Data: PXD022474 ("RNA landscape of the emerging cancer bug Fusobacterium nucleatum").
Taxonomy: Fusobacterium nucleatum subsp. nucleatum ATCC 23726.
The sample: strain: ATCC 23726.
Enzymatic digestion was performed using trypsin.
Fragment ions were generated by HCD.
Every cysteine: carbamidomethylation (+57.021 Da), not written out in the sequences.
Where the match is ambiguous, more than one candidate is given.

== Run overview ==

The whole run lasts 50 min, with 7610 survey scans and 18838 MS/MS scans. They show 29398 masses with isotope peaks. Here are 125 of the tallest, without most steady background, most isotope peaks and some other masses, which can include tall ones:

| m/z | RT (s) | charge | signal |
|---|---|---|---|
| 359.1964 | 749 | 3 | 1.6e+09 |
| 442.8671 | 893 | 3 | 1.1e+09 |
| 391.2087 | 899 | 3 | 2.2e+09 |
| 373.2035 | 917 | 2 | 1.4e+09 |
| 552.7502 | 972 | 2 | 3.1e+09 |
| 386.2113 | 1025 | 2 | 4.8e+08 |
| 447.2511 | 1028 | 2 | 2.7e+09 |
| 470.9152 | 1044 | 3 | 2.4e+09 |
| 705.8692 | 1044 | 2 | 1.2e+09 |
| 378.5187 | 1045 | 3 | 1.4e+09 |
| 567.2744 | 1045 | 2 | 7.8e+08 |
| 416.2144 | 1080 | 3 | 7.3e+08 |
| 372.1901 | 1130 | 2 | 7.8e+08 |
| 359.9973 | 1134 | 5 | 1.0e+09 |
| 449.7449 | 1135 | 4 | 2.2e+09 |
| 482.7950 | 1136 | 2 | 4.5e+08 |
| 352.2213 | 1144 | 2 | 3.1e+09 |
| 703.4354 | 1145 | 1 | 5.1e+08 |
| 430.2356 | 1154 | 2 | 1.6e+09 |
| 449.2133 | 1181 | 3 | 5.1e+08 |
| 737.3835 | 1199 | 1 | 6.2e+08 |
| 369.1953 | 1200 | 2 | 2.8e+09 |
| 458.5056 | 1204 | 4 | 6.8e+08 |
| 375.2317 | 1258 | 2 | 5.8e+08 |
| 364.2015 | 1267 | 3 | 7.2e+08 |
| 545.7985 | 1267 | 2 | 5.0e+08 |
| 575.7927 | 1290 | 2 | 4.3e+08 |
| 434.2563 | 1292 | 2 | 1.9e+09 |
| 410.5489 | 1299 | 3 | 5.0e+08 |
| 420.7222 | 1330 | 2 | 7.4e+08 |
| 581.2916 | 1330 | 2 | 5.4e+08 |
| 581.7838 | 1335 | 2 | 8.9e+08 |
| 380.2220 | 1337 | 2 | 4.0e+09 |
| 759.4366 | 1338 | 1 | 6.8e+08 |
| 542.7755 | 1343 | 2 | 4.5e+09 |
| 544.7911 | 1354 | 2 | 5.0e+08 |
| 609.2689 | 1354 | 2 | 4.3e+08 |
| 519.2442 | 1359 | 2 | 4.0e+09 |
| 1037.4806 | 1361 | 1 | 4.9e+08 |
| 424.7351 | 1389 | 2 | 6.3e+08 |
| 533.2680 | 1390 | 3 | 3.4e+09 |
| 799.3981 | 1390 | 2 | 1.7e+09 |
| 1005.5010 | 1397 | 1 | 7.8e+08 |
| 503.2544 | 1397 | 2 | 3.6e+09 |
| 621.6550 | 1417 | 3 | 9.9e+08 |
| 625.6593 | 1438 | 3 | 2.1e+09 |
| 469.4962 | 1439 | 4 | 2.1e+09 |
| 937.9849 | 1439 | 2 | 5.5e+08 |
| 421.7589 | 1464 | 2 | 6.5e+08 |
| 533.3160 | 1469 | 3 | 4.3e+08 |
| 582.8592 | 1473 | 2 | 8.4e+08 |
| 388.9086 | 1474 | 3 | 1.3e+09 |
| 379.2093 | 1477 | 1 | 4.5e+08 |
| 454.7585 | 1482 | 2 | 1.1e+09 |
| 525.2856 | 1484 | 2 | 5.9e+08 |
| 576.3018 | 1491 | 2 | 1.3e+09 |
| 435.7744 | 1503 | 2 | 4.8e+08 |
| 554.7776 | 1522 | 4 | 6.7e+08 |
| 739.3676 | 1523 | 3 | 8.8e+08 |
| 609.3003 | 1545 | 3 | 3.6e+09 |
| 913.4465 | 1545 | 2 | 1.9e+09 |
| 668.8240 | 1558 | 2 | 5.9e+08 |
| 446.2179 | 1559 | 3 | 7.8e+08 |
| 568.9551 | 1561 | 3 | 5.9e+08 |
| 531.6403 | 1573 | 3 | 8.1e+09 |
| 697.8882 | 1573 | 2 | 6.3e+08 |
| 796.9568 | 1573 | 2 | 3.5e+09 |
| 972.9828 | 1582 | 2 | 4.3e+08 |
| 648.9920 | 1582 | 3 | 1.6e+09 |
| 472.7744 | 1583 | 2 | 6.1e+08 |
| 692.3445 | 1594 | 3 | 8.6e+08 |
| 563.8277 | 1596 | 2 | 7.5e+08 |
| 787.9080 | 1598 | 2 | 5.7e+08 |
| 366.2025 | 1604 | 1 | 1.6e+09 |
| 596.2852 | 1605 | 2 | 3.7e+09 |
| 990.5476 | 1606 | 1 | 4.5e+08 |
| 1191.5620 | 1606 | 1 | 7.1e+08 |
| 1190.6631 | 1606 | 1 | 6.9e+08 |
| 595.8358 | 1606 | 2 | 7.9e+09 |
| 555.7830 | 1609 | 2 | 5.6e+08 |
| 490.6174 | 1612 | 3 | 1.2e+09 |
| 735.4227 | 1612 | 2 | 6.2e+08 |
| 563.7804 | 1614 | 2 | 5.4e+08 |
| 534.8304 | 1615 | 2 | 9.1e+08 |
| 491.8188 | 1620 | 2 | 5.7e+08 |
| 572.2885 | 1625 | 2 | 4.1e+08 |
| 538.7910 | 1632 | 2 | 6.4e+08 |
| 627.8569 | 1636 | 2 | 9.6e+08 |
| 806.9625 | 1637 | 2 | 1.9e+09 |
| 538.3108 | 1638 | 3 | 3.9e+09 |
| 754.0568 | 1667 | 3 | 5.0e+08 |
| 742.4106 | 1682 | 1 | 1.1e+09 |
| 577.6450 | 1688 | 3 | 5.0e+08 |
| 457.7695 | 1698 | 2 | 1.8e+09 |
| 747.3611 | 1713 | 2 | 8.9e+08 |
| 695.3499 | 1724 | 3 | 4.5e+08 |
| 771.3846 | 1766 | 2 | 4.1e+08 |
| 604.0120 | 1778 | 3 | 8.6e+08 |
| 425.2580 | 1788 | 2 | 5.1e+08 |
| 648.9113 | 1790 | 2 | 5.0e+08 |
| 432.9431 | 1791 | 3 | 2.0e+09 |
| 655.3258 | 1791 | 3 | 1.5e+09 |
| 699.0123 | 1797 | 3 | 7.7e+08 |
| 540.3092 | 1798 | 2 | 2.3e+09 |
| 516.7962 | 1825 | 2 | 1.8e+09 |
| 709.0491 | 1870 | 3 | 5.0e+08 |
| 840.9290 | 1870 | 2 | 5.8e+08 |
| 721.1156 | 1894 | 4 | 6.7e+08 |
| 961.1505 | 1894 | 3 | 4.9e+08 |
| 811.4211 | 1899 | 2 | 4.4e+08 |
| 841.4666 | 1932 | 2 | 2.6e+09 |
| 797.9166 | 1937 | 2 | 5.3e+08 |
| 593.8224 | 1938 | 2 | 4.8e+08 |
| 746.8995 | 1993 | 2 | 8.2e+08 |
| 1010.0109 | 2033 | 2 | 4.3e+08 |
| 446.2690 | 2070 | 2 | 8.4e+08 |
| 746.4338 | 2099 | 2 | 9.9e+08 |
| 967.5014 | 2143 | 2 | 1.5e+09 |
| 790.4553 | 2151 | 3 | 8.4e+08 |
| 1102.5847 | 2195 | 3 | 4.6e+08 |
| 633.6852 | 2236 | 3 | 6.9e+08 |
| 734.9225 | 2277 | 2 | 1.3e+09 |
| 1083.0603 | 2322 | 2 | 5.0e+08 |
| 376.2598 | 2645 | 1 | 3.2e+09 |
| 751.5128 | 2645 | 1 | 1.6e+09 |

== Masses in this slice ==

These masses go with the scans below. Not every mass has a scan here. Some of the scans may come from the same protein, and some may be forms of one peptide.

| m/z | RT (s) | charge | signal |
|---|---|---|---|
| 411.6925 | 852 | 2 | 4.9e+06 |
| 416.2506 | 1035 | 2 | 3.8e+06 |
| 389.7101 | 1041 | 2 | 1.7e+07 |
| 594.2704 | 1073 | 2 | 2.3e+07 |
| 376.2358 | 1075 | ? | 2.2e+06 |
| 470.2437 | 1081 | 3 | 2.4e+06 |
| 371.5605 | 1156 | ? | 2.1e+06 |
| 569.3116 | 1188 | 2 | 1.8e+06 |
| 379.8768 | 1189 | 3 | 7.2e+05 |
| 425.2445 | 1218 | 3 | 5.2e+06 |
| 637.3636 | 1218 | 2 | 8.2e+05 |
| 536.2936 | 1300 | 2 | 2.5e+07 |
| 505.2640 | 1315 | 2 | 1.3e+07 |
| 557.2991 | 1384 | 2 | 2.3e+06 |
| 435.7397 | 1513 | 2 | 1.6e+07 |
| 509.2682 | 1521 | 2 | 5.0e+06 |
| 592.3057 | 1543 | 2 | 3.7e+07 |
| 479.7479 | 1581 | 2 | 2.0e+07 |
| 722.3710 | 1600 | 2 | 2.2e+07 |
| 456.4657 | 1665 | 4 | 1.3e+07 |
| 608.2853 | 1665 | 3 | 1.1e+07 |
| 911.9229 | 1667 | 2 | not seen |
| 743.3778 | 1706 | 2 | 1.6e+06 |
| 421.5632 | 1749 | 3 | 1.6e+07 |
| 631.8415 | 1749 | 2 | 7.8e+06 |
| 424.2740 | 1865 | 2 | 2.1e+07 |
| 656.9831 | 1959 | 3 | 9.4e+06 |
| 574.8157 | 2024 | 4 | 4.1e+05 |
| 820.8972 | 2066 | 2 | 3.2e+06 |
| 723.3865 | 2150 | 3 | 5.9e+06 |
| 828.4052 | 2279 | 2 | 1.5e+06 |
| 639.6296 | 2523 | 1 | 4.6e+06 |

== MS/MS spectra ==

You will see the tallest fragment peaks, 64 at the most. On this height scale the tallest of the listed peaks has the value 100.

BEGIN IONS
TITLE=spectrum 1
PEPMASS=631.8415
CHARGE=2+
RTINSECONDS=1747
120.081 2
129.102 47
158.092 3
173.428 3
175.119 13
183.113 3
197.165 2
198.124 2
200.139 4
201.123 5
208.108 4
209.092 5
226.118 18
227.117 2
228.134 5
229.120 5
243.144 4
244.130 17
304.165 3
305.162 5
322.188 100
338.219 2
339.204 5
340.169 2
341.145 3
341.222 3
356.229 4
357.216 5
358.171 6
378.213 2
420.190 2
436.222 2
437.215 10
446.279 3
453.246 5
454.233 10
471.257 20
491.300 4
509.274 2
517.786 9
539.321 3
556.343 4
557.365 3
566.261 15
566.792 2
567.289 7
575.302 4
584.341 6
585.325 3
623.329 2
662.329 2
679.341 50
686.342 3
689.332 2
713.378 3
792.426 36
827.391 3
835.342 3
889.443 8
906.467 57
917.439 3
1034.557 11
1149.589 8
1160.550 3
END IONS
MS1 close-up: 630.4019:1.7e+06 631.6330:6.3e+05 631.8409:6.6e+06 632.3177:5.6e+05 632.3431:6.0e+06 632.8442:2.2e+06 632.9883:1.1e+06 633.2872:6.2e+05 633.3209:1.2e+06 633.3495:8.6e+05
Peptide: IDKNILEDFR, confident, 99%
Protein: AMP-binding enzyme (HMPREF0397_1293, D5RDK8)
Annotation: 120.081: Imm-F; 158.092: y1-NH3; 175.119: y1; 200.139: internal NI-CO; 201.123: a2; 228.134: internal NI; 229.120: b2; 243.144: internal KN; 244.130: internal DK; 305.162: y2-NH3; 322.188: y2; 339.204: b3-H2O; 356.229: internal KNI; 357.216: b3; 358.171: internal DKN; 420.190: y3-NH3; 437.215: y3; 453.246: b4-H2O; 454.233: b4-NH3; 471.257: b4; 509.274: y8-NH3++; 517.786: y8++; 556.343: a5; 566.261: y4; 566.792: y9-NH3++; 575.302: y9++; 584.341: b5; 623.329: precursor-NH3++; 679.341: y5; 792.426: y6; 889.443: y7-NH3; 906.467: y7; 1034.557: y8; 1149.589: y9

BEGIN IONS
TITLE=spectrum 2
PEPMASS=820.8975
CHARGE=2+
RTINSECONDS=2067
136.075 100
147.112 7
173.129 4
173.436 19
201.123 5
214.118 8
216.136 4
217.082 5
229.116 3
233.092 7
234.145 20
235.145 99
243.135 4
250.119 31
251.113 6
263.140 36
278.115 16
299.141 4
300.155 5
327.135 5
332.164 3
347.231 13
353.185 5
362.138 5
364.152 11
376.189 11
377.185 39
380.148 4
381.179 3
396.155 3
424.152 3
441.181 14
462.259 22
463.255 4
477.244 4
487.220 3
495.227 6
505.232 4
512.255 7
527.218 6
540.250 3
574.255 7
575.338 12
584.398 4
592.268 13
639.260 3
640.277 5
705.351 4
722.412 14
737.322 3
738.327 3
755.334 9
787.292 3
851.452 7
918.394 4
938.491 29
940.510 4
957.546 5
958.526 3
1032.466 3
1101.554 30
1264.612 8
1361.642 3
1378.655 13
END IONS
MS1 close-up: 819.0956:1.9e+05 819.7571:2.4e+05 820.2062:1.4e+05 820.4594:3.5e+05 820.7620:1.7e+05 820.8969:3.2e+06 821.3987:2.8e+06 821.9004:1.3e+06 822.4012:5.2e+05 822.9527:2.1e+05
Peptide: YVNYYSEFLDISK, confident, 99%
Protein: AMP-binding enzyme (HMPREF0397_1293, D5RDK8)
Annotation: 136.075: Imm-Y; 147.112: y1; 173.129: internal IS-CO; 201.123: internal IS; 214.118: internal VN; 216.136: y2-H2O; 217.082: internal SE; 234.145: y2; 235.145: a2; 250.119: internal NY-CO; 263.140: b2; 278.115: internal NY; 299.141: internal YY-CO; 327.135: internal YY; 347.231: y3; 362.138: internal YSE-H2O; 364.152: internal SEF; 376.189: internal FLD; 377.185: b3; 380.148: internal YSE; 441.181: internal NYY; 462.259: y4; 505.232: internal EFLD; 512.255: a4; 527.218: internal YSEF; 540.250: b4; 575.338: y5; 722.412: y6; 851.452: y7; 938.491: y8; 1101.554: y9; 1264.612: y10; 1361.642: y11-NH3; 1378.655: y11

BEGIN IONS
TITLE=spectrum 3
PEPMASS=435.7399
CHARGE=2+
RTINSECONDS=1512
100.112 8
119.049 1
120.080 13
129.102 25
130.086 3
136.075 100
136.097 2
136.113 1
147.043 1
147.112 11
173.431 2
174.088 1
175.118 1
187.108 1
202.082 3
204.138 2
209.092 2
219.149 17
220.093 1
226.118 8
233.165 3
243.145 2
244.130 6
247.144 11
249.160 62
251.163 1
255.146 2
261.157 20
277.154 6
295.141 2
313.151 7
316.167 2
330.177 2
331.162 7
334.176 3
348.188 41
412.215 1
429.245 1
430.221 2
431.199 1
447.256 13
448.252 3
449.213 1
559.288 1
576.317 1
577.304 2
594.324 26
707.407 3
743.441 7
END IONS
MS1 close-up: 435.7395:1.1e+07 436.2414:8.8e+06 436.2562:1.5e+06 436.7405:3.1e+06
Peptide: YIFVSNK, possible, 50%; else YLFVSNK, possible, 50%
The sequence fits with Ile and with Leu.
Protein: AMP-binding enzyme (HMPREF0397_1293, D5RDK8)
Annotation for the first candidate: 120.080: Imm-F; 129.102: y1-H2O; 130.086: y1-NH3; 136.075: Imm-Y; 147.112: y1; 174.088: internal SN-CO; 187.108: internal VS; 202.082: internal SN; 219.149: internal FV-CO; 243.145: y2-H2O; 244.130: y2-NH3; 247.144: internal FV; 249.160: a2; 261.157: y2; 277.154: b2; 316.167: internal FVS-H2O; 330.177: y3-H2O; 331.162: y3-NH3; 334.176: internal FVS; 348.188: y3; 429.245: y4-H2O; 447.256: y4; 576.317: y5-H2O; 577.304: y5-NH3; 594.324: y5; 707.407: y6

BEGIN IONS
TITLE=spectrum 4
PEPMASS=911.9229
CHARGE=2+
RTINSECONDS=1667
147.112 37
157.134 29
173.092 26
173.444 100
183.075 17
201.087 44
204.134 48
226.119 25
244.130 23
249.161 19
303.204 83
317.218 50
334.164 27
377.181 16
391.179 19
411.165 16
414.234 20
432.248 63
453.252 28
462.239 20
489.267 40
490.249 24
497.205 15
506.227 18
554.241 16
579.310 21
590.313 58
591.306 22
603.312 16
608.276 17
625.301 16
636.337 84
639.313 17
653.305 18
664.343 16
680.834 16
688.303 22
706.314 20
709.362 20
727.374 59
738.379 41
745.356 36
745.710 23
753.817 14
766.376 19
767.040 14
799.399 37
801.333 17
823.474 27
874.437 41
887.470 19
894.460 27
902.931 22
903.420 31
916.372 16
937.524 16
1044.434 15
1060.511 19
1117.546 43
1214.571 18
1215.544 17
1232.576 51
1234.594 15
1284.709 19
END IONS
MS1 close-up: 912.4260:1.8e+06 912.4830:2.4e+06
Peptide: EAFDKDGWFHTGDLGK, confident, 99%
Protein: AMP-binding enzyme (HMPREF0397_1293, D5RDK8)
Annotation: 147.112: y1; 173.092: a2; 183.075: b2-H2O; 201.087: b2; 204.134: y2; 244.130: internal DK; 317.218: y3; 391.179: internal GWF; 411.165: internal HTGD; 414.234: y4-H2O; 432.248: y4; 489.267: y5; 506.227: internal FDKD; 590.313: y6; 608.276: b10-H2O++; 680.834: y12++; 688.303: b6-H2O; 706.314: b6; 709.362: y7-H2O; 727.374: y7; 753.817: b13++; 874.437: y8; 902.931: precursor-H2O++; 903.420: precursor-NH3++; 1060.511: y9; 1117.546: y10; 1214.571: y11-H2O; 1232.576: y11

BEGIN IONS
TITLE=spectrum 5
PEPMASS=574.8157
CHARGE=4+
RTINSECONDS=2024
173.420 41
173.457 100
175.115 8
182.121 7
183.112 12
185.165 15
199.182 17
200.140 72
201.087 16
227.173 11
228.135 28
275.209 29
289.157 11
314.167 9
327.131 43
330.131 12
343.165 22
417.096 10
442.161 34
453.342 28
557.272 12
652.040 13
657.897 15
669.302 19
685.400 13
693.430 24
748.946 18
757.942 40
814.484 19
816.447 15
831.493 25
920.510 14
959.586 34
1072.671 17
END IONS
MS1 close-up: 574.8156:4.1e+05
Peptide: NIDPNDIEAEIIKNTDLIKK, confident, 99%
Protein: AMP-binding enzyme (HMPREF0397_1293, D5RDK8)
Annotation: 199.182: internal II-CO; 200.140: a2; 201.087: internal EA; 227.173: internal II; 228.135: b2; 275.209: y2; 327.131: internal DPN; 330.131: internal EAE; 343.165: b3; 652.040: y17+++; 657.897: y11++; 693.430: y12++; 748.946: y13-H2O++; 757.942: y13++; 814.484: y14++; 831.493: y7; 920.510: y16-NH3++; 959.586: y8; 1072.671: y9

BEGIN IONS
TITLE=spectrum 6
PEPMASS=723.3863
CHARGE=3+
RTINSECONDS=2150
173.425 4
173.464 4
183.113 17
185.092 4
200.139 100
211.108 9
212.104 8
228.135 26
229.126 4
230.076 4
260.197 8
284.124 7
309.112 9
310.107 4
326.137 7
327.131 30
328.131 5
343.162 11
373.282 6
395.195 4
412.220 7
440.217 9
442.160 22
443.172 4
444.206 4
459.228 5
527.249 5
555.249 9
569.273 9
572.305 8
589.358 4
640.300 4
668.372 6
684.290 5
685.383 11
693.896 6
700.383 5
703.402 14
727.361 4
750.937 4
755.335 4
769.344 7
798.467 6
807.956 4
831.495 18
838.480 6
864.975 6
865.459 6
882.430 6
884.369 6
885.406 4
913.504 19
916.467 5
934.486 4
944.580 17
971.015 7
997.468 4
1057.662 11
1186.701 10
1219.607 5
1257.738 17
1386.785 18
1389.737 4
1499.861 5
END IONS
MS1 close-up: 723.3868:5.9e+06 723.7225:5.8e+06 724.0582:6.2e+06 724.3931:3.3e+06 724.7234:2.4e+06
Compared with scan 5, the neutral mass is about 128.10 Da lighter. Shared peaks include scan 5's b2 and b3. Shifted by that mass, divided by the ion's charge: that scan's y7 to 703.402 (y6 here), y8 to 831.495 (y7 here), y9 to 944.580 (y8 here), y13++ to 693.896 (y12++ here).
Peptide: NIDPNDIEAEIIKNTDLIK, confident, 99%
Protein: AMP-binding enzyme (HMPREF0397_1293, D5RDK8)
Annotation: 200.139: a2; 211.108: b2-NH3; 212.104: internal PN; 228.135: b2; 230.076: internal ND; 260.197: y2; 326.137: b3-NH3; 327.131: internal DPN; 343.162: b3; 373.282: y3; 412.220: a4; 440.217: b4; 442.160: internal DPND; 589.358: y5; 685.383: y6-H2O; 693.896: y12++; 703.402: y6; 807.956: y14++; 831.495: y7; 864.975: y15++; 913.504: y16++; 944.580: y8; 971.015: y17++; 1057.662: y9; 1186.701: y10; 1257.738: y11; 1386.785: y12; 1499.861: y13
Probable co-eluting peptide: DRFAPIFSVADLGIVGDLHK [z=3] - 668.372: y6; 700.383: b6; 838.480: y8; 934.486: b8; 1219.607: b11

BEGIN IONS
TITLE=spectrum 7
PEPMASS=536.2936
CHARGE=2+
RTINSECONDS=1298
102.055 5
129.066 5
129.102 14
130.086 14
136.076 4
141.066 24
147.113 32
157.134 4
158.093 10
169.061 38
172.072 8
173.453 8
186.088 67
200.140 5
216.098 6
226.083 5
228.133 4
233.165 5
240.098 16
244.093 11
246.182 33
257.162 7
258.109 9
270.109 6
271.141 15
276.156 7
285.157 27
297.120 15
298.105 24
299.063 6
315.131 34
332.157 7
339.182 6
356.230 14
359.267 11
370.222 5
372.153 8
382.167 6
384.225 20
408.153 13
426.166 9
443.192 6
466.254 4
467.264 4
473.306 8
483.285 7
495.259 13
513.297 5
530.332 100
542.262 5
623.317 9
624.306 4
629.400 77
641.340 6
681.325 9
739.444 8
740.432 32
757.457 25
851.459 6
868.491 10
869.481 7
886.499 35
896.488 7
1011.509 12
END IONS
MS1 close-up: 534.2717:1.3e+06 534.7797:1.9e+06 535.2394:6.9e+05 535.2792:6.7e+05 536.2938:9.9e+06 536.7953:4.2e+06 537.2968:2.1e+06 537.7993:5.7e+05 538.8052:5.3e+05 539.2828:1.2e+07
Peptide: ANEQVGNIVK, confident, 99%
Protein: AMP-binding enzyme (HMPREF0397_1293, D5RDK8)
Annotation: 102.055: Imm-E; 129.102: y1-H2O; 130.086: y1-NH3; 147.113: y1; 158.093: a2; 169.061: b2-NH3; 172.072: internal GN; 186.088: b2; 200.140: internal QV-CO; 216.098: internal NE-CO; 226.083: internal NE-H2O; 228.133: internal QV; 240.098: internal EQ-H2O; 244.093: internal NE; 246.182: y2; 258.109: internal EQ; 271.141: internal VGN; 285.157: internal QVG; 297.120: b3-H2O; 298.105: b3-NH3; 315.131: b3; 359.267: y3; 372.153: internal NEQ; 384.225: internal VGNI; 426.166: b4-NH3; 443.192: b4; 473.306: y4; 530.332: y5; 542.262: b5; 629.400: y6; 740.432: y7-NH3; 757.457: y7; 868.491: y8-H2O; 869.481: y8-NH3; 886.499: y8

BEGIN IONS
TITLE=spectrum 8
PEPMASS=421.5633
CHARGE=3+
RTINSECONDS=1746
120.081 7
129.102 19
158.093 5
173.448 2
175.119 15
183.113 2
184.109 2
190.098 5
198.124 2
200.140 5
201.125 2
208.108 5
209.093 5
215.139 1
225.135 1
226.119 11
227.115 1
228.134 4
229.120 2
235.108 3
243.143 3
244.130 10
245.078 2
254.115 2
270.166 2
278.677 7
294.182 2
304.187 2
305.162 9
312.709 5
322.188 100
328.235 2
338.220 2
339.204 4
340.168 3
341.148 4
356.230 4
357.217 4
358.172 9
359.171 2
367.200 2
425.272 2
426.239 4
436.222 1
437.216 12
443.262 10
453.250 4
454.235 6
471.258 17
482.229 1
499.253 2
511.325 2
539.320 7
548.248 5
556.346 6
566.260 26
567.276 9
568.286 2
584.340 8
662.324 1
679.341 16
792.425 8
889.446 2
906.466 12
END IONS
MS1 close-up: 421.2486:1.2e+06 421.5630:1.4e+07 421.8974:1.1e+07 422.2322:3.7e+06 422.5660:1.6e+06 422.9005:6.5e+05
Same neutral mass as scan 1, in a different charge state and at about the same time. The peaks in common include scan 1's b5, y1, y2, y3, y4, y5, y6 and y7.
Peptide: IDKNILEDFR, confident, 99%
Protein: AMP-binding enzyme (HMPREF0397_1293, D5RDK8)
Annotation: 120.081: Imm-F; 158.093: y1-NH3; 175.119: y1; 200.140: internal NI-CO; 201.125: a2; 228.134: internal NI; 229.120: b2; 243.143: internal KN; 244.130: internal DK; 245.078: internal ED; 305.162: y2-NH3; 322.188: y2; 339.204: b3-H2O; 356.230: internal KNI; 357.217: b3; 358.172: internal DKN; 437.216: y3; 443.262: a4; 453.250: b4-H2O; 454.235: b4-NH3; 471.258: b4; 548.248: y4-H2O; 556.346: a5; 566.260: y4; 584.340: b5; 662.324: y5-NH3; 679.341: y5; 792.425: y6; 889.446: y7-NH3; 906.466: y7

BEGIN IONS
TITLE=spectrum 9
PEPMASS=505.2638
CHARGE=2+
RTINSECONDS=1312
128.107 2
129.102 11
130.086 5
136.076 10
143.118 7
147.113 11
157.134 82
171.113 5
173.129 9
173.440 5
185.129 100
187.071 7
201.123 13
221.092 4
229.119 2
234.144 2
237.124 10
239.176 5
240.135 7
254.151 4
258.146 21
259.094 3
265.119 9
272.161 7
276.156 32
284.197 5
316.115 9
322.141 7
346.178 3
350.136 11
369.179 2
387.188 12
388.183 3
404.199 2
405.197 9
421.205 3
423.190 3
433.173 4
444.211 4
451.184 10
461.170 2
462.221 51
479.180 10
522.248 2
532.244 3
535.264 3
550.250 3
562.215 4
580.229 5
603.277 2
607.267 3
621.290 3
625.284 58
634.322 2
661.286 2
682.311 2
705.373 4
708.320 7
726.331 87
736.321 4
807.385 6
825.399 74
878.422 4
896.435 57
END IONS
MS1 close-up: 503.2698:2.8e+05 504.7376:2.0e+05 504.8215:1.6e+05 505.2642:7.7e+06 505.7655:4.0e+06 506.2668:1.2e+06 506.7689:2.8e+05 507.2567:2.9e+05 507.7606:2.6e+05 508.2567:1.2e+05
Peptide: IAVTYGEEK, confident, 99%
Protein: AMP-binding enzyme (HMPREF0397_1293, D5RDK8)
Annotation: 129.102: y1-H2O; 130.086: y1-NH3; 136.076: Imm-Y; 143.118: internal AV-CO; 147.113: y1; 157.134: a2; 171.113: internal AV; 173.129: internal VT-CO; 185.129: b2; 187.071: internal GE; 201.123: internal VT; 221.092: internal YG; 237.124: internal TY-CO; 254.151: internal AVT-H2O; 258.146: y2-H2O; 259.094: internal EE; 265.119: internal TY; 272.161: internal AVT; 276.156: y2; 284.197: b3; 316.115: internal GEE; 322.141: internal TYG; 350.136: internal YGE; 387.188: y3-H2O; 404.199: y7-H2O++; 405.197: y3; 444.211: y4-H2O; 451.184: internal TYGE; 462.221: y4; 479.180: internal YGEE; 607.267: y5-H2O; 625.284: y5; 708.320: y6-H2O; 726.331: y6; 807.385: y7-H2O; 825.399: y7; 878.422: y8-H2O; 896.435: y8

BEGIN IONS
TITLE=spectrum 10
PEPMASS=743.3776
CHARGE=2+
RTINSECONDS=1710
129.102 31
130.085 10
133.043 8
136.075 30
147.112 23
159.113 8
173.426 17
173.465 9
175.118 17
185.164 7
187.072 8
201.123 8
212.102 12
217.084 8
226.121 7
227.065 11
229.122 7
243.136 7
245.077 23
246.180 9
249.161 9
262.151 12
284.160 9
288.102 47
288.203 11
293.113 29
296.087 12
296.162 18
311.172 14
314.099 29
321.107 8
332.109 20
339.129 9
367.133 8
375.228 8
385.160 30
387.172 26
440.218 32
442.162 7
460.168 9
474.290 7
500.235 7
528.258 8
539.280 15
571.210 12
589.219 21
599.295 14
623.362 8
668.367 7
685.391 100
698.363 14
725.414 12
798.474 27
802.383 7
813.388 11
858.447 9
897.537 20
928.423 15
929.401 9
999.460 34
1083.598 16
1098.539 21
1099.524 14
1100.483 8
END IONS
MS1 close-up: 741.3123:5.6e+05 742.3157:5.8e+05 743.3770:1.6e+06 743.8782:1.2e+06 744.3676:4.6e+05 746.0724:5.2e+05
Peptide: [Acetyl]-SDSAGEVIPNVEVK, probable, 85%; else none of these, unlikely, 15%
Protein: AMP-binding enzyme (HMPREF0397_1293, D5RDK8)
Annotation: 129.102: y1-H2O; 130.085: y1-NH3; 147.112: y1; 217.084: a2; 227.065: b2-H2O; 245.077: b2; 246.180: y2; 311.172: internal PNV; 314.099: b3-H2O; 332.109: b3; 375.228: y3; 440.218: internal PNVE; 442.162: b5-H2O; 460.168: b5; 474.290: y4; 539.280: internal PNVEV; 571.210: b6-H2O; 589.219: b6; 668.367: y6-NH3; 685.391: y6; 798.474: y7; 897.537: y8; 1083.598: y10

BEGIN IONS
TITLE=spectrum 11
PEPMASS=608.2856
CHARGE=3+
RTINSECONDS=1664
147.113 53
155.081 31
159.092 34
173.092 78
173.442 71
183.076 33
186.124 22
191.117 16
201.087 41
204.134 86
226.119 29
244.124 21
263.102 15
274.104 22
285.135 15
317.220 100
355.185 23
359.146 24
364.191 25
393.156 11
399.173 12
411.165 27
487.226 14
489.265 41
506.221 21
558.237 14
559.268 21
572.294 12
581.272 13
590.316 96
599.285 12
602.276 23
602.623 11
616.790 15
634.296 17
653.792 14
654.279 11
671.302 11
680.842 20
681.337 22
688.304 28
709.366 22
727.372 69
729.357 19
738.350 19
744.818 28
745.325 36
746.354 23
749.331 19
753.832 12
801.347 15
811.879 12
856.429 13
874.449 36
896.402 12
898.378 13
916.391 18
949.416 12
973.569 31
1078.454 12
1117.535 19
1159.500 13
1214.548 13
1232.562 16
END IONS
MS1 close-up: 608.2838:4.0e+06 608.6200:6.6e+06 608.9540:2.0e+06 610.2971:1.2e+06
The same neutral mass as scan 4, at another charge and at about the same time. The peaks in common include scan 4's y3, y5, y6, y7, y8, y10, y11 and y12++.
Peptide: EAFDKDGWFHTGDLGK, confident, 99%
Protein: AMP-binding enzyme (HMPREF0397_1293, D5RDK8)
Annotation: 147.113: y1; 159.092: Imm-W; 173.092: a2; 183.076: b2-H2O; 186.124: y2-H2O; 201.087: b2; 204.134: y2; 263.102: internal FD; 274.104: internal TGD; 285.135: internal FH; 317.220: y3; 355.185: y7-H2O++; 364.191: y7++; 411.165: internal HTGD; 489.265: y5; 559.268: y10++; 572.294: y6-H2O; 590.316: y6; 602.276: precursor-H2O+++; 616.790: y11++; 680.842: y12++; 688.304: b6-H2O; 709.366: y7-H2O; 727.372: y7; 729.357: y13-H2O++; 738.350: y13++; 744.818: b13-H2O++; 745.325: b7-H2O; 753.832: b13++; 801.347: b14-H2O++; 811.879: y14++; 856.429: y8-H2O; 874.449: y8; 949.416: b8; 1078.454: b9-H2O; 1117.535: y10; 1214.548: y11-H2O; 1232.562: y11

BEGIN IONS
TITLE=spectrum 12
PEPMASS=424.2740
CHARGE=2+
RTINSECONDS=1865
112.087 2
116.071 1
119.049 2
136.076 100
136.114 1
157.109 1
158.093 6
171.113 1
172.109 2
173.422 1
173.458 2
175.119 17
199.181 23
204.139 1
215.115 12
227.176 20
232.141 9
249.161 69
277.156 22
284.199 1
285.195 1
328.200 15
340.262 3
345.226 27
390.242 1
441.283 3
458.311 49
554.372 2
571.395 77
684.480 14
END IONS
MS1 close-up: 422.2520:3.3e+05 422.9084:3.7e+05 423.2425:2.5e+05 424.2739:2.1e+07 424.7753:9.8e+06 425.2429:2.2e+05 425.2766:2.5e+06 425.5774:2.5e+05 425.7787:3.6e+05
Peptide: YLIIIGR, confident, 99%
Protein: AMP-binding enzyme (HMPREF0397_1293, D5RDK8)
Annotation: 112.087: Imm-R-NH3; 136.076: Imm-Y; 157.109: y1-H2O; 158.093: y1-NH3; 171.113: internal IG; 175.119: y1; 199.181: internal LI-CO; 215.115: y2-NH3; 227.176: internal LI; 232.141: y2; 249.161: a2; 277.156: b2; 284.199: internal IIG; 328.200: y3-NH3; 340.262: internal LII; 345.226: y3; 390.242: b3; 441.283: y4-NH3; 458.311: y4; 554.372: y5-NH3; 571.395: y5; 684.480: y6

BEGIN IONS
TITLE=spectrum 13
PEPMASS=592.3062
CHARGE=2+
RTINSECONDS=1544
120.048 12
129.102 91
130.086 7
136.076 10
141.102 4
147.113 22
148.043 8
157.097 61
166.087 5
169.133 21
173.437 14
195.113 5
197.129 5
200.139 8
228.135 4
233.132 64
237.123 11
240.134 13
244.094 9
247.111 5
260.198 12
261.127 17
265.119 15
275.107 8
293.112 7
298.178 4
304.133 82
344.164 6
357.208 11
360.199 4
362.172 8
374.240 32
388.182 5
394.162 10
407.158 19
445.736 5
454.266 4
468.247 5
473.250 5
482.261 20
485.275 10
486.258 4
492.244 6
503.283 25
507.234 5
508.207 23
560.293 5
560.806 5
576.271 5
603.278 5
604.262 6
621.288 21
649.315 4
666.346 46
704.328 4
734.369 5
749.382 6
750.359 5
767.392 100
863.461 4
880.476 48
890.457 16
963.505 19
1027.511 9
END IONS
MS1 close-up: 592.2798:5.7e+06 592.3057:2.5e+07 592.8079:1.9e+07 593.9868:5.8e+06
Peptide: GVM[Oxidation]ITYENIK, confident, 99%
Protein: AMP-binding enzyme (HMPREF0397_1293, D5RDK8)
Annotation: 129.102: a2; 130.086: y1-NH3; 136.076: Imm-Y; 147.113: y1; 157.097: b2; 200.139: internal NI-CO; 228.135: internal NI; 233.132: internal M[Oxidation]I-CO; 237.123: internal TY-CO; 240.134: b3-CH4SO; 244.094: internal EN; 247.111: internal VM[Oxidation]; 260.198: y2; 261.127: internal M[Oxidation]I; 265.119: internal TY; 293.112: internal YE; 304.133: b3; 344.164: internal M[Oxidation]IT-H2O; 362.172: internal M[Oxidation]IT; 374.240: y3; 394.162: internal TYE; 407.158: internal YEN; 454.266: b5-CH4SO; 485.275: y4-H2O; 486.258: y4-NH3; 503.283: y4; 508.207: internal TYEN; 649.315: y5-NH3; 666.346: y5; 749.382: y6-H2O; 750.359: y6-NH3; 767.392: y6; 863.461: y7-NH3; 880.476: y7; 1027.511: y8

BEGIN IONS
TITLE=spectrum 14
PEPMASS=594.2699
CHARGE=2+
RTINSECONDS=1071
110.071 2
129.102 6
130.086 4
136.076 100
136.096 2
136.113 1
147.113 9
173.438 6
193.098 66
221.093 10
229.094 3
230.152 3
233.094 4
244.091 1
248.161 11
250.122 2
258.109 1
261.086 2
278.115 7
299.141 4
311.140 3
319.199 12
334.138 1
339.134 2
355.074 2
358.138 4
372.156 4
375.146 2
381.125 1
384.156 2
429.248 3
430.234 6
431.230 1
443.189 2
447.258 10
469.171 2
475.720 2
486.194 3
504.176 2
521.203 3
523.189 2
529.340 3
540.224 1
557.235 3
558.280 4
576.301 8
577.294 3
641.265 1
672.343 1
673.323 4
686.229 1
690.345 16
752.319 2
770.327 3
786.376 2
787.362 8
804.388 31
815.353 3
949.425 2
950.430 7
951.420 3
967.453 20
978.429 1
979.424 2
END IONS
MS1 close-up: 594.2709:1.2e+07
Peptide: GYYNNEQATK, confident, 99%
Protein: AMP-binding enzyme (HMPREF0397_1293, D5RDK8)
Annotation: 129.102: y1-H2O; 130.086: y1-NH3; 136.076: Imm-Y; 147.113: y1; 193.098: a2; 221.093: b2; 229.094: internal NN; 230.152: y2-H2O; 248.161: y2; 250.122: internal YN-CO; 258.109: internal EQ; 278.115: internal YN; 319.199: y3; 358.138: internal NNE; 384.156: b3; 429.248: y4-H2O; 430.234: y4-NH3; 443.189: internal NEQA; 447.258: y4; 475.720: y8-NH3++; 486.194: internal NNEQ; 521.203: internal YNNE; 576.301: y5; 673.323: y6-NH3; 690.345: y6; 786.376: y7-H2O; 787.362: y7-NH3; 804.388: y7; 950.430: y8-NH3; 967.453: y8

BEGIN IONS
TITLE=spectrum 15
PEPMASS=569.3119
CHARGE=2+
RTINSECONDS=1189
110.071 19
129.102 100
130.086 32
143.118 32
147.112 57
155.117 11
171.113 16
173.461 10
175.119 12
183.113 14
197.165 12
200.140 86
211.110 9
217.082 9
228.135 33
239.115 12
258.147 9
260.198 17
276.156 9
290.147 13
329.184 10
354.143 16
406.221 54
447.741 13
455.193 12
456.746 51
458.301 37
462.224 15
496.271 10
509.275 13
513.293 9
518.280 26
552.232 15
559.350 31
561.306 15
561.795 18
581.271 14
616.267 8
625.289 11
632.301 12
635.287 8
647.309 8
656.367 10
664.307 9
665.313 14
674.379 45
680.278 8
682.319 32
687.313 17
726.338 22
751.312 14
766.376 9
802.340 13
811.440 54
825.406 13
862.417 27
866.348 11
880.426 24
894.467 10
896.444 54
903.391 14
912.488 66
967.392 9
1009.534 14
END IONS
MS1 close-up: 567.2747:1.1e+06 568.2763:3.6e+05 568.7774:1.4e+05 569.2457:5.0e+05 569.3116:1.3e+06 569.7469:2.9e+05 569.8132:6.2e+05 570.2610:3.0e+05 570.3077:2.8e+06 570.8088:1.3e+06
Compared with scan 9, this peptide measures about 128.10 Da heavier. Shared peaks include scan 9's y1, y2, y4, y5, y6, y7 and y8.
Peptide: KIAVTYGEEK, confident, 99%
Protein: AMP-binding enzyme (HMPREF0397_1293, D5RDK8)
Annotation: 129.102: y1-H2O; 130.086: y1-NH3; 147.112: y1; 258.147: y2-H2O; 276.156: y2; 462.224: y4; 625.289: y5; 726.338: y6; 825.406: y7; 896.444: y8; 1009.534: y9
Probable co-eluting peptide: NLTHDTPTIK [z=2] - 228.135: b2; 260.198: y2; 329.184: b3; 458.301: y4; 559.350: y5; 581.271: b5; 674.379: y6; 682.319: b6; 811.440: y7; 880.426: b8; 912.488: y8

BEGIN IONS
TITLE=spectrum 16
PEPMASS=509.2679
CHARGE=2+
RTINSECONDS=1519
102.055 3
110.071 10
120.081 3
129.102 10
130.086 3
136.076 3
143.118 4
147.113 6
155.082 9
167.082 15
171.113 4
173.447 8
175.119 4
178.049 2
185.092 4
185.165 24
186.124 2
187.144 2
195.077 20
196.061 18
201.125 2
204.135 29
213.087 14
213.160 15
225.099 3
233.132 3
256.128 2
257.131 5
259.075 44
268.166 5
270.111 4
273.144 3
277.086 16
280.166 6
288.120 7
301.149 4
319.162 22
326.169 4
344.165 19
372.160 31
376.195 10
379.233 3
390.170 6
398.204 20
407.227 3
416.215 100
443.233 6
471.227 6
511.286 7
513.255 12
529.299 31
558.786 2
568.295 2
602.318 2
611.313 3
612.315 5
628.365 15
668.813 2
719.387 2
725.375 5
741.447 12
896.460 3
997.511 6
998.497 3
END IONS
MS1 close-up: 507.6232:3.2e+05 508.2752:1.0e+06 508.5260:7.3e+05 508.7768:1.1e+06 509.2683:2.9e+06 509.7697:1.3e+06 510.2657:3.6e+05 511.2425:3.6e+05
Peptide: EM[Oxidation]IVLPN[Deamidated]GK, confident, 99%
Protein: AMP-binding enzyme (HMPREF0397_1293, D5RDK8)
Annotation: 102.055: a1; 129.102: y1-H2O; 130.086: y1-NH3; 147.113: y1; 185.165: internal IV-CO; 186.124: y2-H2O; 204.135: y2; 213.087: b2-CH4SO; 213.160: internal IV; 259.075: b2-H2O; 270.111: internal PN[Deamidated]G; 277.086: b2; 301.149: y3-H2O; 319.162: y3; 326.169: b3-CH4SO; 372.160: b3-H2O; 390.170: b3; 398.204: y4-H2O; 416.215: y4; 471.227: b4-H2O; 529.299: y5; 602.318: b5; 628.365: y6; 741.447: y7

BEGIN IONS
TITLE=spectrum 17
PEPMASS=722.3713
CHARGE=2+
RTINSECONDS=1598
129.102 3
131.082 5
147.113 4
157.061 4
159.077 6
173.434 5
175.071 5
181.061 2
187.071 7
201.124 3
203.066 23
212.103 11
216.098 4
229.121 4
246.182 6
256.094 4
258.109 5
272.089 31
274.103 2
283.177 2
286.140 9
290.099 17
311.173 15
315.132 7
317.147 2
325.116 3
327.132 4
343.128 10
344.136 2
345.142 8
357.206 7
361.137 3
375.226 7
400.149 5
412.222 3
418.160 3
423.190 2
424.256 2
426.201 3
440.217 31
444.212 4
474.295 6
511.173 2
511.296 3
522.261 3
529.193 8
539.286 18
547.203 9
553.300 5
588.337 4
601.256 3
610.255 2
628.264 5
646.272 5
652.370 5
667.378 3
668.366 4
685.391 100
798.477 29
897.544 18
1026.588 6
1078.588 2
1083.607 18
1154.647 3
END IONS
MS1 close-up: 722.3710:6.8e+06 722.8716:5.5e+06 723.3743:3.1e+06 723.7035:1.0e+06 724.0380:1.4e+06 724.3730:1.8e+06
Against scan 10, this peptide measures about 42.01 Da lighter. Shared peaks include that scan's y1, y2, y3, y4, y6, y7, y8 and y10. Moved by the same mass: scan 10's b2 to 203.066, b3 to 290.099, b5 to 418.160, b6 to 547.203.
Peptide: SDSAGEVIPNVEVK, confident, 99%
Protein: AMP-binding enzyme (HMPREF0397_1293, D5RDK8)
Annotation: 129.102: y1-H2O; 131.082: internal SA-CO; 147.113: y1; 159.077: internal SA; 175.071: a2; 187.071: internal GE; 201.124: internal EV-CO; 203.066: b2; 212.103: internal PN; 216.098: internal SAG; 229.121: internal EV; 246.182: y2; 256.094: internal DSA-H2O; 258.109: internal AGE; 272.089: b3-H2O; 274.103: internal DSA; 286.140: internal GEV; 290.099: b3; 311.173: internal PNV; 343.128: b4-H2O; 345.142: internal SAGE; 361.137: b4; 375.226: y3; 400.149: b5-H2O; 418.160: b5; 424.256: internal VIPN; 440.217: internal PNVE; 474.295: y4; 529.193: b6-H2O; 539.286: internal PNVEV; 547.203: b6; 588.337: y5; 628.264: b7-H2O; 646.272: b7; 667.378: y6-H2O; 668.366: y6-NH3; 685.391: y6; 798.477: y7; 897.544: y8; 1026.588: y9; 1083.607: y10; 1154.647: y11

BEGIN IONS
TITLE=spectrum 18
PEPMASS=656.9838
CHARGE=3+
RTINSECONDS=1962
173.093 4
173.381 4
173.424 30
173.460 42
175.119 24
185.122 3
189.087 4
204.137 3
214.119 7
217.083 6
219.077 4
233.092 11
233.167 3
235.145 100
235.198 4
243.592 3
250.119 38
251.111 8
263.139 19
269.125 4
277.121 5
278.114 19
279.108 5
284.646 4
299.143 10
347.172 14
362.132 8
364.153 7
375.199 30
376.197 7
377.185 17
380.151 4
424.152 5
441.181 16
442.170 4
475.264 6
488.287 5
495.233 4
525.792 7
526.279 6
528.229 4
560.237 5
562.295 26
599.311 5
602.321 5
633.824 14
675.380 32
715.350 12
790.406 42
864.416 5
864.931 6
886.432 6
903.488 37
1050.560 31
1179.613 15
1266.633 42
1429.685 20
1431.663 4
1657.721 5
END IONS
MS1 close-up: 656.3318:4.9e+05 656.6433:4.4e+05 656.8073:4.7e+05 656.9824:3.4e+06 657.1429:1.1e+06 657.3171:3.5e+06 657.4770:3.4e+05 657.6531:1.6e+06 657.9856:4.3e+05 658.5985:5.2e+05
Against scan 2, this peptide measures about 328.15 Da heavier. The peaks in common include scan 2's b2 and b3. Shifted by that mass: scan 2's y1 to 475.264 (y4 here), y2 to 562.295 (y5 here), y3 to 675.380 (y6 here), y4 to 790.406 (y7 here), y5 to 903.488 (y8 here).
Peptide: YVNYYSEFLDISKGDR, confident, 99%
Protein: AMP-binding enzyme (HMPREF0397_1293, D5RDK8)
Annotation: 175.119: y1; 189.087: internal SE-CO; 214.119: internal VN; 217.083: internal SE; 235.145: a2; 250.119: internal NY-CO; 263.139: b2; 277.121: internal EF; 278.114: internal NY; 347.172: y3; 364.153: internal SEF; 377.185: b3; 441.181: internal NYY; 475.264: y4; 525.792: y9++; 562.295: y5; 633.824: y11++; 675.380: y6; 715.350: y12++; 790.406: y7; 903.488: y8; 1050.560: y9; 1179.613: y10; 1266.633: y11; 1429.685: y12

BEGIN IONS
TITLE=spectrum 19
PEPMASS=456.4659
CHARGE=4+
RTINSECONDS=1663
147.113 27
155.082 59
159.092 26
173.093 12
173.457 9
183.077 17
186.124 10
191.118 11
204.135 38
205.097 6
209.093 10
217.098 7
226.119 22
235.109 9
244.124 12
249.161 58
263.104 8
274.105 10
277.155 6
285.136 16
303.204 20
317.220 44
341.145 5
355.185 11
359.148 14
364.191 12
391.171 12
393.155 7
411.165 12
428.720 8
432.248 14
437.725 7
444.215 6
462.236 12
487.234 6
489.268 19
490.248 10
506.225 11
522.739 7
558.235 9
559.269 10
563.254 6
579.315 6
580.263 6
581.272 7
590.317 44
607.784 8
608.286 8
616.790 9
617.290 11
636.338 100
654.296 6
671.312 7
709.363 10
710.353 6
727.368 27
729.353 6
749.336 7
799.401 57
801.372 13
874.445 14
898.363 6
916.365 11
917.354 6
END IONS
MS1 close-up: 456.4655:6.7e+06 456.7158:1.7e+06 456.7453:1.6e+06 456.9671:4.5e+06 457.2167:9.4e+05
The same neutral mass as scan 11, in a different charge state and at about the same time. Recurring here: that scan's y3, y5, y6, y7, y7++, y8, y10++ and y11++.
Peptide: EAFDKDGWFHTGDLGK, confident, 99%
Protein: AMP-binding enzyme (HMPREF0397_1293, D5RDK8)
Annotation: 147.113: y1; 159.092: Imm-W; 173.093: a2; 183.077: b2-H2O; 186.124: y2-H2O; 204.135: y2; 274.105: internal TGD; 317.220: y3; 355.185: y7-H2O++; 364.191: y7++; 411.165: internal HTGD; 428.720: y8-H2O++; 432.248: y4; 437.725: y8++; 462.236: internal AFDK; 487.234: internal KDGW; 489.268: y5; 506.225: internal FDKD; 559.269: y10++; 590.317: y6; 607.784: y11-H2O++; 608.286: precursor+++; 616.790: y11++; 617.290: y11++ M+1; 709.363: y7-H2O; 710.353: y7-NH3; 727.368: y7; 729.353: y13-H2O++; 874.445: y8

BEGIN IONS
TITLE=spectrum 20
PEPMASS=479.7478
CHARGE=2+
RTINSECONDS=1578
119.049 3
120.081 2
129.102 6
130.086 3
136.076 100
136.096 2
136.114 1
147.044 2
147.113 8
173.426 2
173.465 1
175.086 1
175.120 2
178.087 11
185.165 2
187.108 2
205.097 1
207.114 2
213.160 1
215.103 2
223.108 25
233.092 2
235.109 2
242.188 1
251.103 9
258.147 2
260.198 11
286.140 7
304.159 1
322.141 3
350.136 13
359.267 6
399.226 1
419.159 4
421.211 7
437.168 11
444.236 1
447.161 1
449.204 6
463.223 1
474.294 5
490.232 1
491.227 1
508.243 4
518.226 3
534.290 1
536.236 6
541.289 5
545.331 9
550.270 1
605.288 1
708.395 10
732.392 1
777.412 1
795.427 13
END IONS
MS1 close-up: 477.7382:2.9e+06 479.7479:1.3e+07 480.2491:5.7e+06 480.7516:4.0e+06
Peptide: YSYADVIK, confident, 99%
Protein: AMP-binding enzyme (HMPREF0397_1293, D5RDK8)
Annotation: 129.102: y1-H2O; 130.086: y1-NH3; 136.076: Imm-Y; 147.113: y1; 185.165: internal VI-CO; 187.108: internal DV-CO; 207.114: internal YA-CO; 213.160: internal VI; 215.103: internal DV; 223.108: a2; 233.092: b2-H2O; 235.109: internal YA; 242.188: y2-H2O; 251.103: b2; 260.198: y2; 286.140: internal ADV; 322.141: internal SYA; 350.136: internal YAD; 359.267: y3; 399.226: internal ADVI; 437.168: internal SYAD; 449.204: internal YADV; 474.294: y4; 545.331: y5; 708.395: y6; 777.412: y7-H2O; 795.427: y7

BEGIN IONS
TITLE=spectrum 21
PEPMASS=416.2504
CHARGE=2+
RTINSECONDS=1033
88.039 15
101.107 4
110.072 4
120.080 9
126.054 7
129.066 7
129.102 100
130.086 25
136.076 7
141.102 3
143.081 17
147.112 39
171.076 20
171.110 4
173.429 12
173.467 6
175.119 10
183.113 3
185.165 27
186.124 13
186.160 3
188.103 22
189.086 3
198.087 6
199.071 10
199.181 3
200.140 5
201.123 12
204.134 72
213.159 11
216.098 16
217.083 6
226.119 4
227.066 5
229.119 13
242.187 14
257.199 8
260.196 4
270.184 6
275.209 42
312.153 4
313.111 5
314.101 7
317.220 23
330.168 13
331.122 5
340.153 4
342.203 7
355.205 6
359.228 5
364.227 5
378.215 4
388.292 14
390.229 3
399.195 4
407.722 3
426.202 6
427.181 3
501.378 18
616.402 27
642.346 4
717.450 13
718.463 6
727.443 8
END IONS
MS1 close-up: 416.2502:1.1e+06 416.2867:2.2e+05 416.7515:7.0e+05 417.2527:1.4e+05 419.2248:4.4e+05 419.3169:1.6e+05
Peptide: NTDLIKK, confident, 98%
Protein: AMP-binding enzyme (HMPREF0397_1293, D5RDK8)
Annotation: 88.039: Imm-D; 101.107: Imm-K; 129.102: y1-H2O; 130.086: y1-NH3; 147.112: y1; 188.103: a2; 198.087: b2-H2O; 199.071: b2-NH3; 216.098: b2; 257.199: y2-H2O; 275.209: y2; 312.153: internal TDL-H2O; 313.111: b3-H2O; 314.101: b3-NH3; 330.168: internal TDL; 331.122: b3; 342.203: internal DLI; 359.228: y6++; 388.292: y3; 426.202: b4-H2O; 427.181: b4-NH3; 501.378: y4; 616.402: y5; 717.450: y6

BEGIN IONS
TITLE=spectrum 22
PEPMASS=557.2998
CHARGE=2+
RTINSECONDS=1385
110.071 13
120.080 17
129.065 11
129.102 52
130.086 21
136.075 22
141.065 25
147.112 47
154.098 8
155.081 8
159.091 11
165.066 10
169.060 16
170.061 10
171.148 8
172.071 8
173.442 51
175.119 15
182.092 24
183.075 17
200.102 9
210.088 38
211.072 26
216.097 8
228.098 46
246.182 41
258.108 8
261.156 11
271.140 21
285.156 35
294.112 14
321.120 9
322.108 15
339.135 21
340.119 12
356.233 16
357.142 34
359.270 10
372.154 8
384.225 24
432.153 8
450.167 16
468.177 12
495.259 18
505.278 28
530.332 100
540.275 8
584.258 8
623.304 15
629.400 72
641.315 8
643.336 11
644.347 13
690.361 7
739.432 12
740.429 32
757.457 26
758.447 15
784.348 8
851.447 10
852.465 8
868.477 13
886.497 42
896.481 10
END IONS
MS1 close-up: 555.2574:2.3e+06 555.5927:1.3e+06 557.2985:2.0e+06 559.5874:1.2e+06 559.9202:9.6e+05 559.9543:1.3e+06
Peptide: [Acetyl]-ANEQVGNIVK, possible, 40%; else none of these, possible, 60%
Protein: AMP-binding enzyme (HMPREF0397_1293, D5RDK8), if the peptide is right
Annotation: 129.102: y1-H2O; 130.086: y1-NH3; 147.112: y1; 172.071: internal GN; 200.102: a2; 210.088: b2-H2O; 211.072: b2-NH3; 228.098: b2; 246.182: y2; 258.108: internal EQ; 271.140: internal VGN; 285.156: internal QVG; 339.135: b3-H2O; 340.119: b3-NH3; 357.142: b3; 359.270: y3; 372.154: internal NEQ; 384.225: internal VGNI; 468.177: b4-NH3; 530.332: y5; 629.400: y6; 740.429: y7-NH3; 757.457: y7; 886.497: y8

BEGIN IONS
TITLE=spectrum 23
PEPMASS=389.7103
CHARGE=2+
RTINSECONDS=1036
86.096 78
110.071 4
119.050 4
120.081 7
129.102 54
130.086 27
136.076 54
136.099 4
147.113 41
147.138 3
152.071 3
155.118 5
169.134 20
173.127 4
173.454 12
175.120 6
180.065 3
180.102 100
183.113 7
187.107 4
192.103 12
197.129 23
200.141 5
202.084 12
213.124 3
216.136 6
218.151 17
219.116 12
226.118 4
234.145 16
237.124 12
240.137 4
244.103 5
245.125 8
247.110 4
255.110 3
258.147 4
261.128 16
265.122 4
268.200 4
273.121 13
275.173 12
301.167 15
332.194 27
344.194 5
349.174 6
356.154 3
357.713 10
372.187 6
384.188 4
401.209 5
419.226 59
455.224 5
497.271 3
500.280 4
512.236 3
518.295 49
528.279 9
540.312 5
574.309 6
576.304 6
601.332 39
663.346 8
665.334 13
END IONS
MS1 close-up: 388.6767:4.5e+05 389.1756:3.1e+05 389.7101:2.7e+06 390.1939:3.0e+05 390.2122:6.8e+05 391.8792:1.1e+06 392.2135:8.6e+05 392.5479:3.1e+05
Peptide: LM[Oxidation]VSGGAK, confident, 99%
Protein: AMP-binding enzyme (HMPREF0397_1293, D5RDK8)
Annotation: 86.096: Imm-L/I; 129.102: y1-H2O; 130.086: y1-NH3; 147.113: y1; 197.129: b2-CH4SO; 200.141: y2-H2O; 202.084: internal SGG; 218.151: y2; 258.147: y3-NH3; 261.128: b2; 273.121: internal SGGA; 275.173: y3; 332.194: y4; 357.713: precursor-CH4SO++; 419.226: y5; 497.271: b6-CH4SO; 500.280: y6-H2O; 518.295: y6; 601.332: y7-CH4SO; 665.334: y7

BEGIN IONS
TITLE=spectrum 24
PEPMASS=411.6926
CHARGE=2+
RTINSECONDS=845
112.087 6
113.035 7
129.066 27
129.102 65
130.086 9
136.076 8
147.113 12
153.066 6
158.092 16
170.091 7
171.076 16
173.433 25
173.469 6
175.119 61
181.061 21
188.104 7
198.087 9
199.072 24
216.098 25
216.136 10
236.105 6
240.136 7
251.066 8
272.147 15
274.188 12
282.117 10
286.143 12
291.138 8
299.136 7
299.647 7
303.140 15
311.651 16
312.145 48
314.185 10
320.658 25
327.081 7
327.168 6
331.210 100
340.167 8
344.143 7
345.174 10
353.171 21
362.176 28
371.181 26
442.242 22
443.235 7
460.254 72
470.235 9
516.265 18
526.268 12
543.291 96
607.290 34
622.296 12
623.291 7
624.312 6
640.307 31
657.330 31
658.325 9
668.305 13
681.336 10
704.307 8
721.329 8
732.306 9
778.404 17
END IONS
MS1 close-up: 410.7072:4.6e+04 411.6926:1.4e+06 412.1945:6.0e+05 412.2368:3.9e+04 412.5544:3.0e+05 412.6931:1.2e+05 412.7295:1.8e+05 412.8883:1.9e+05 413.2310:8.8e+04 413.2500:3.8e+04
Peptide: TNM[Oxidation]EGVR, confident, 99%
Protein: AMP-binding enzyme (HMPREF0397_1293, D5RDK8)
Annotation: 112.087: Imm-R-NH3; 158.092: y1-NH3; 175.119: y1; 188.104: a2; 198.087: b2-H2O; 199.072: b2-NH3; 216.098: b2; 274.188: y2; 286.143: internal EGV; 299.136: b3-CH4SO; 314.185: y3-NH3; 331.210: y3; 442.242: y4-H2O; 460.254: y4; 543.291: y5-CH4SO; 607.290: y5; 657.330: y6-CH4SO; 704.307: y6-NH3; 721.329: y6

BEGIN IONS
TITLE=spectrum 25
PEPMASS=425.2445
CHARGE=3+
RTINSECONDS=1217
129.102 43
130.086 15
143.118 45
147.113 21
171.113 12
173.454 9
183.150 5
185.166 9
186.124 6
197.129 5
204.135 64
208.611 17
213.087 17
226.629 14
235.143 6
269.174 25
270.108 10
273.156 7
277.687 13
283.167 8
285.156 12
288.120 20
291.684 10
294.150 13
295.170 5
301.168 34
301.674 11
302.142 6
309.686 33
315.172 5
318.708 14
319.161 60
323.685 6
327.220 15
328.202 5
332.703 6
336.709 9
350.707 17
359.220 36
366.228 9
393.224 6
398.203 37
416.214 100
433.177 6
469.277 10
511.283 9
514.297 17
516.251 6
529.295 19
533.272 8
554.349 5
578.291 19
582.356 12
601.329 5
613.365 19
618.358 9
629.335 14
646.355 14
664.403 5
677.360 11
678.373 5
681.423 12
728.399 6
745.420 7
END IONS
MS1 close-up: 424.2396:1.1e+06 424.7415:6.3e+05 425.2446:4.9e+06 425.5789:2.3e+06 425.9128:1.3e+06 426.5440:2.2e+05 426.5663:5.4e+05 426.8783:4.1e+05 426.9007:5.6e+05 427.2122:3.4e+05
Against scan 16, the neutral mass is about 256.19 Da heavier. Recurring here: scan 16's y1, y2, y3, y4 and y5. Shifted by that mass: scan 16's b2 to 533.272 (b4 here), b3 to 646.355 (b5 here).
Peptide: KKEM[Oxidation]IVLPN[Deamidated]GK, confident, 99%
Protein: AMP-binding enzyme (HMPREF0397_1293, D5RDK8)
Annotation: 129.102: b2++; 130.086: y1-NH3; 147.113: y1; 186.124: y2-H2O; 204.135: y2; 208.611: y4++; 270.108: internal PN[Deamidated]G; 315.172: b5-NH3++; 319.161: y3; 323.685: b5++; 398.203: y4-H2O; 416.214: y4; 469.277: b8-H2O++; 516.251: b4-NH3; 529.295: y5; 533.272: b4; 629.335: b5-NH3; 646.355: b5; 728.399: b6-NH3; 745.420: b6

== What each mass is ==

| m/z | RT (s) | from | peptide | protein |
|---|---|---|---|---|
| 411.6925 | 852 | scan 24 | TNM[Oxidation]EGVR | AMP-binding enzyme (D5RDK8) |
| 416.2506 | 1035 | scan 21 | NTDLIKK | AMP-binding enzyme (D5RDK8) |
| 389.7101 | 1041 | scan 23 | LM[Oxidation]VSGGAK | AMP-binding enzyme (D5RDK8) |
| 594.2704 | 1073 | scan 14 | GYYNNEQATK | AMP-binding enzyme (D5RDK8) |
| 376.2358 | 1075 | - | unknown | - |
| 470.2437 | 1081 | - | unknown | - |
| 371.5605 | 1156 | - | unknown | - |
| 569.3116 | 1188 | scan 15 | KIAVTYGEEK | AMP-binding enzyme (D5RDK8) |
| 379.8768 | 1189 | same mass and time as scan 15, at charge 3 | KIAVTYGEEK | AMP-binding enzyme (D5RDK8) |
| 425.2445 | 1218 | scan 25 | KKEM[Oxidation]IVLPN[Deamidated]GK | AMP-binding enzyme (D5RDK8) |
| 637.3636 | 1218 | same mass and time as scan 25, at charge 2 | KKEM[Oxidation]IVLPN[Deamidated]GK | AMP-binding enzyme (D5RDK8) |
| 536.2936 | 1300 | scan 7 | ANEQVGNIVK | AMP-binding enzyme (D5RDK8) |
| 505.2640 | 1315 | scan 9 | IAVTYGEEK | AMP-binding enzyme (D5RDK8) |
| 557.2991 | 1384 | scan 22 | [Acetyl]-ANEQVGNIVK (only a guess) | AMP-binding enzyme (D5RDK8), if the peptide is right |
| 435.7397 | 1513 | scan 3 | YIFVSNK (I or L uncertain) | AMP-binding enzyme (D5RDK8) |
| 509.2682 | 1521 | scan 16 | EM[Oxidation]IVLPN[Deamidated]GK | AMP-binding enzyme (D5RDK8) |
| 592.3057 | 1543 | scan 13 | GVM[Oxidation]ITYENIK | AMP-binding enzyme (D5RDK8) |
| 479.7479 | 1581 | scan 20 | YSYADVIK | AMP-binding enzyme (D5RDK8) |
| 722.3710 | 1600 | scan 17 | SDSAGEVIPNVEVK | AMP-binding enzyme (D5RDK8) |
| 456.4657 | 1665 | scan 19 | EAFDKDGWFHTGDLGK | AMP-binding enzyme (D5RDK8) |
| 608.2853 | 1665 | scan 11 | EAFDKDGWFHTGDLGK | AMP-binding enzyme (D5RDK8) |
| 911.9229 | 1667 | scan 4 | EAFDKDGWFHTGDLGK | AMP-binding enzyme (D5RDK8) |
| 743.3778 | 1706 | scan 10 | [Acetyl]-SDSAGEVIPNVEVK | AMP-binding enzyme (D5RDK8) |
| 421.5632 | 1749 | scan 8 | IDKNILEDFR | AMP-binding enzyme (D5RDK8) |
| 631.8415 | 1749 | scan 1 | IDKNILEDFR | AMP-binding enzyme (D5RDK8) |
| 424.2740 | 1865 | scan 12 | YLIIIGR | AMP-binding enzyme (D5RDK8) |
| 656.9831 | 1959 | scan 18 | YVNYYSEFLDISKGDR | AMP-binding enzyme (D5RDK8) |
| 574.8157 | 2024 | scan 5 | NIDPNDIEAEIIKNTDLIKK | AMP-binding enzyme (D5RDK8) |
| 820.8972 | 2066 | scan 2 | YVNYYSEFLDISK | AMP-binding enzyme (D5RDK8) |
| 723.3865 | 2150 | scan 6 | NIDPNDIEAEIIKNTDLIK | AMP-binding enzyme (D5RDK8) |
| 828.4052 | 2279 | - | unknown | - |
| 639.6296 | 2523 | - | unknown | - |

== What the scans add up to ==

- Scans 1, 2, 3, 4, 5, 6, 7, 8, 9, 10, 11, 12, 13, 14, 15, 16, 17, 18, 19, 20, 21, 23, 24 and 25: 20 peptides of AMP-binding enzyme (HMPREF0397_1293, D5RDK8). These scans cover residues 11-44, 92-98, 106-115, 158-174, 291-308, 337-350, 367-392 and 397-434 of its 436 residues. Scan 22 may belong here too.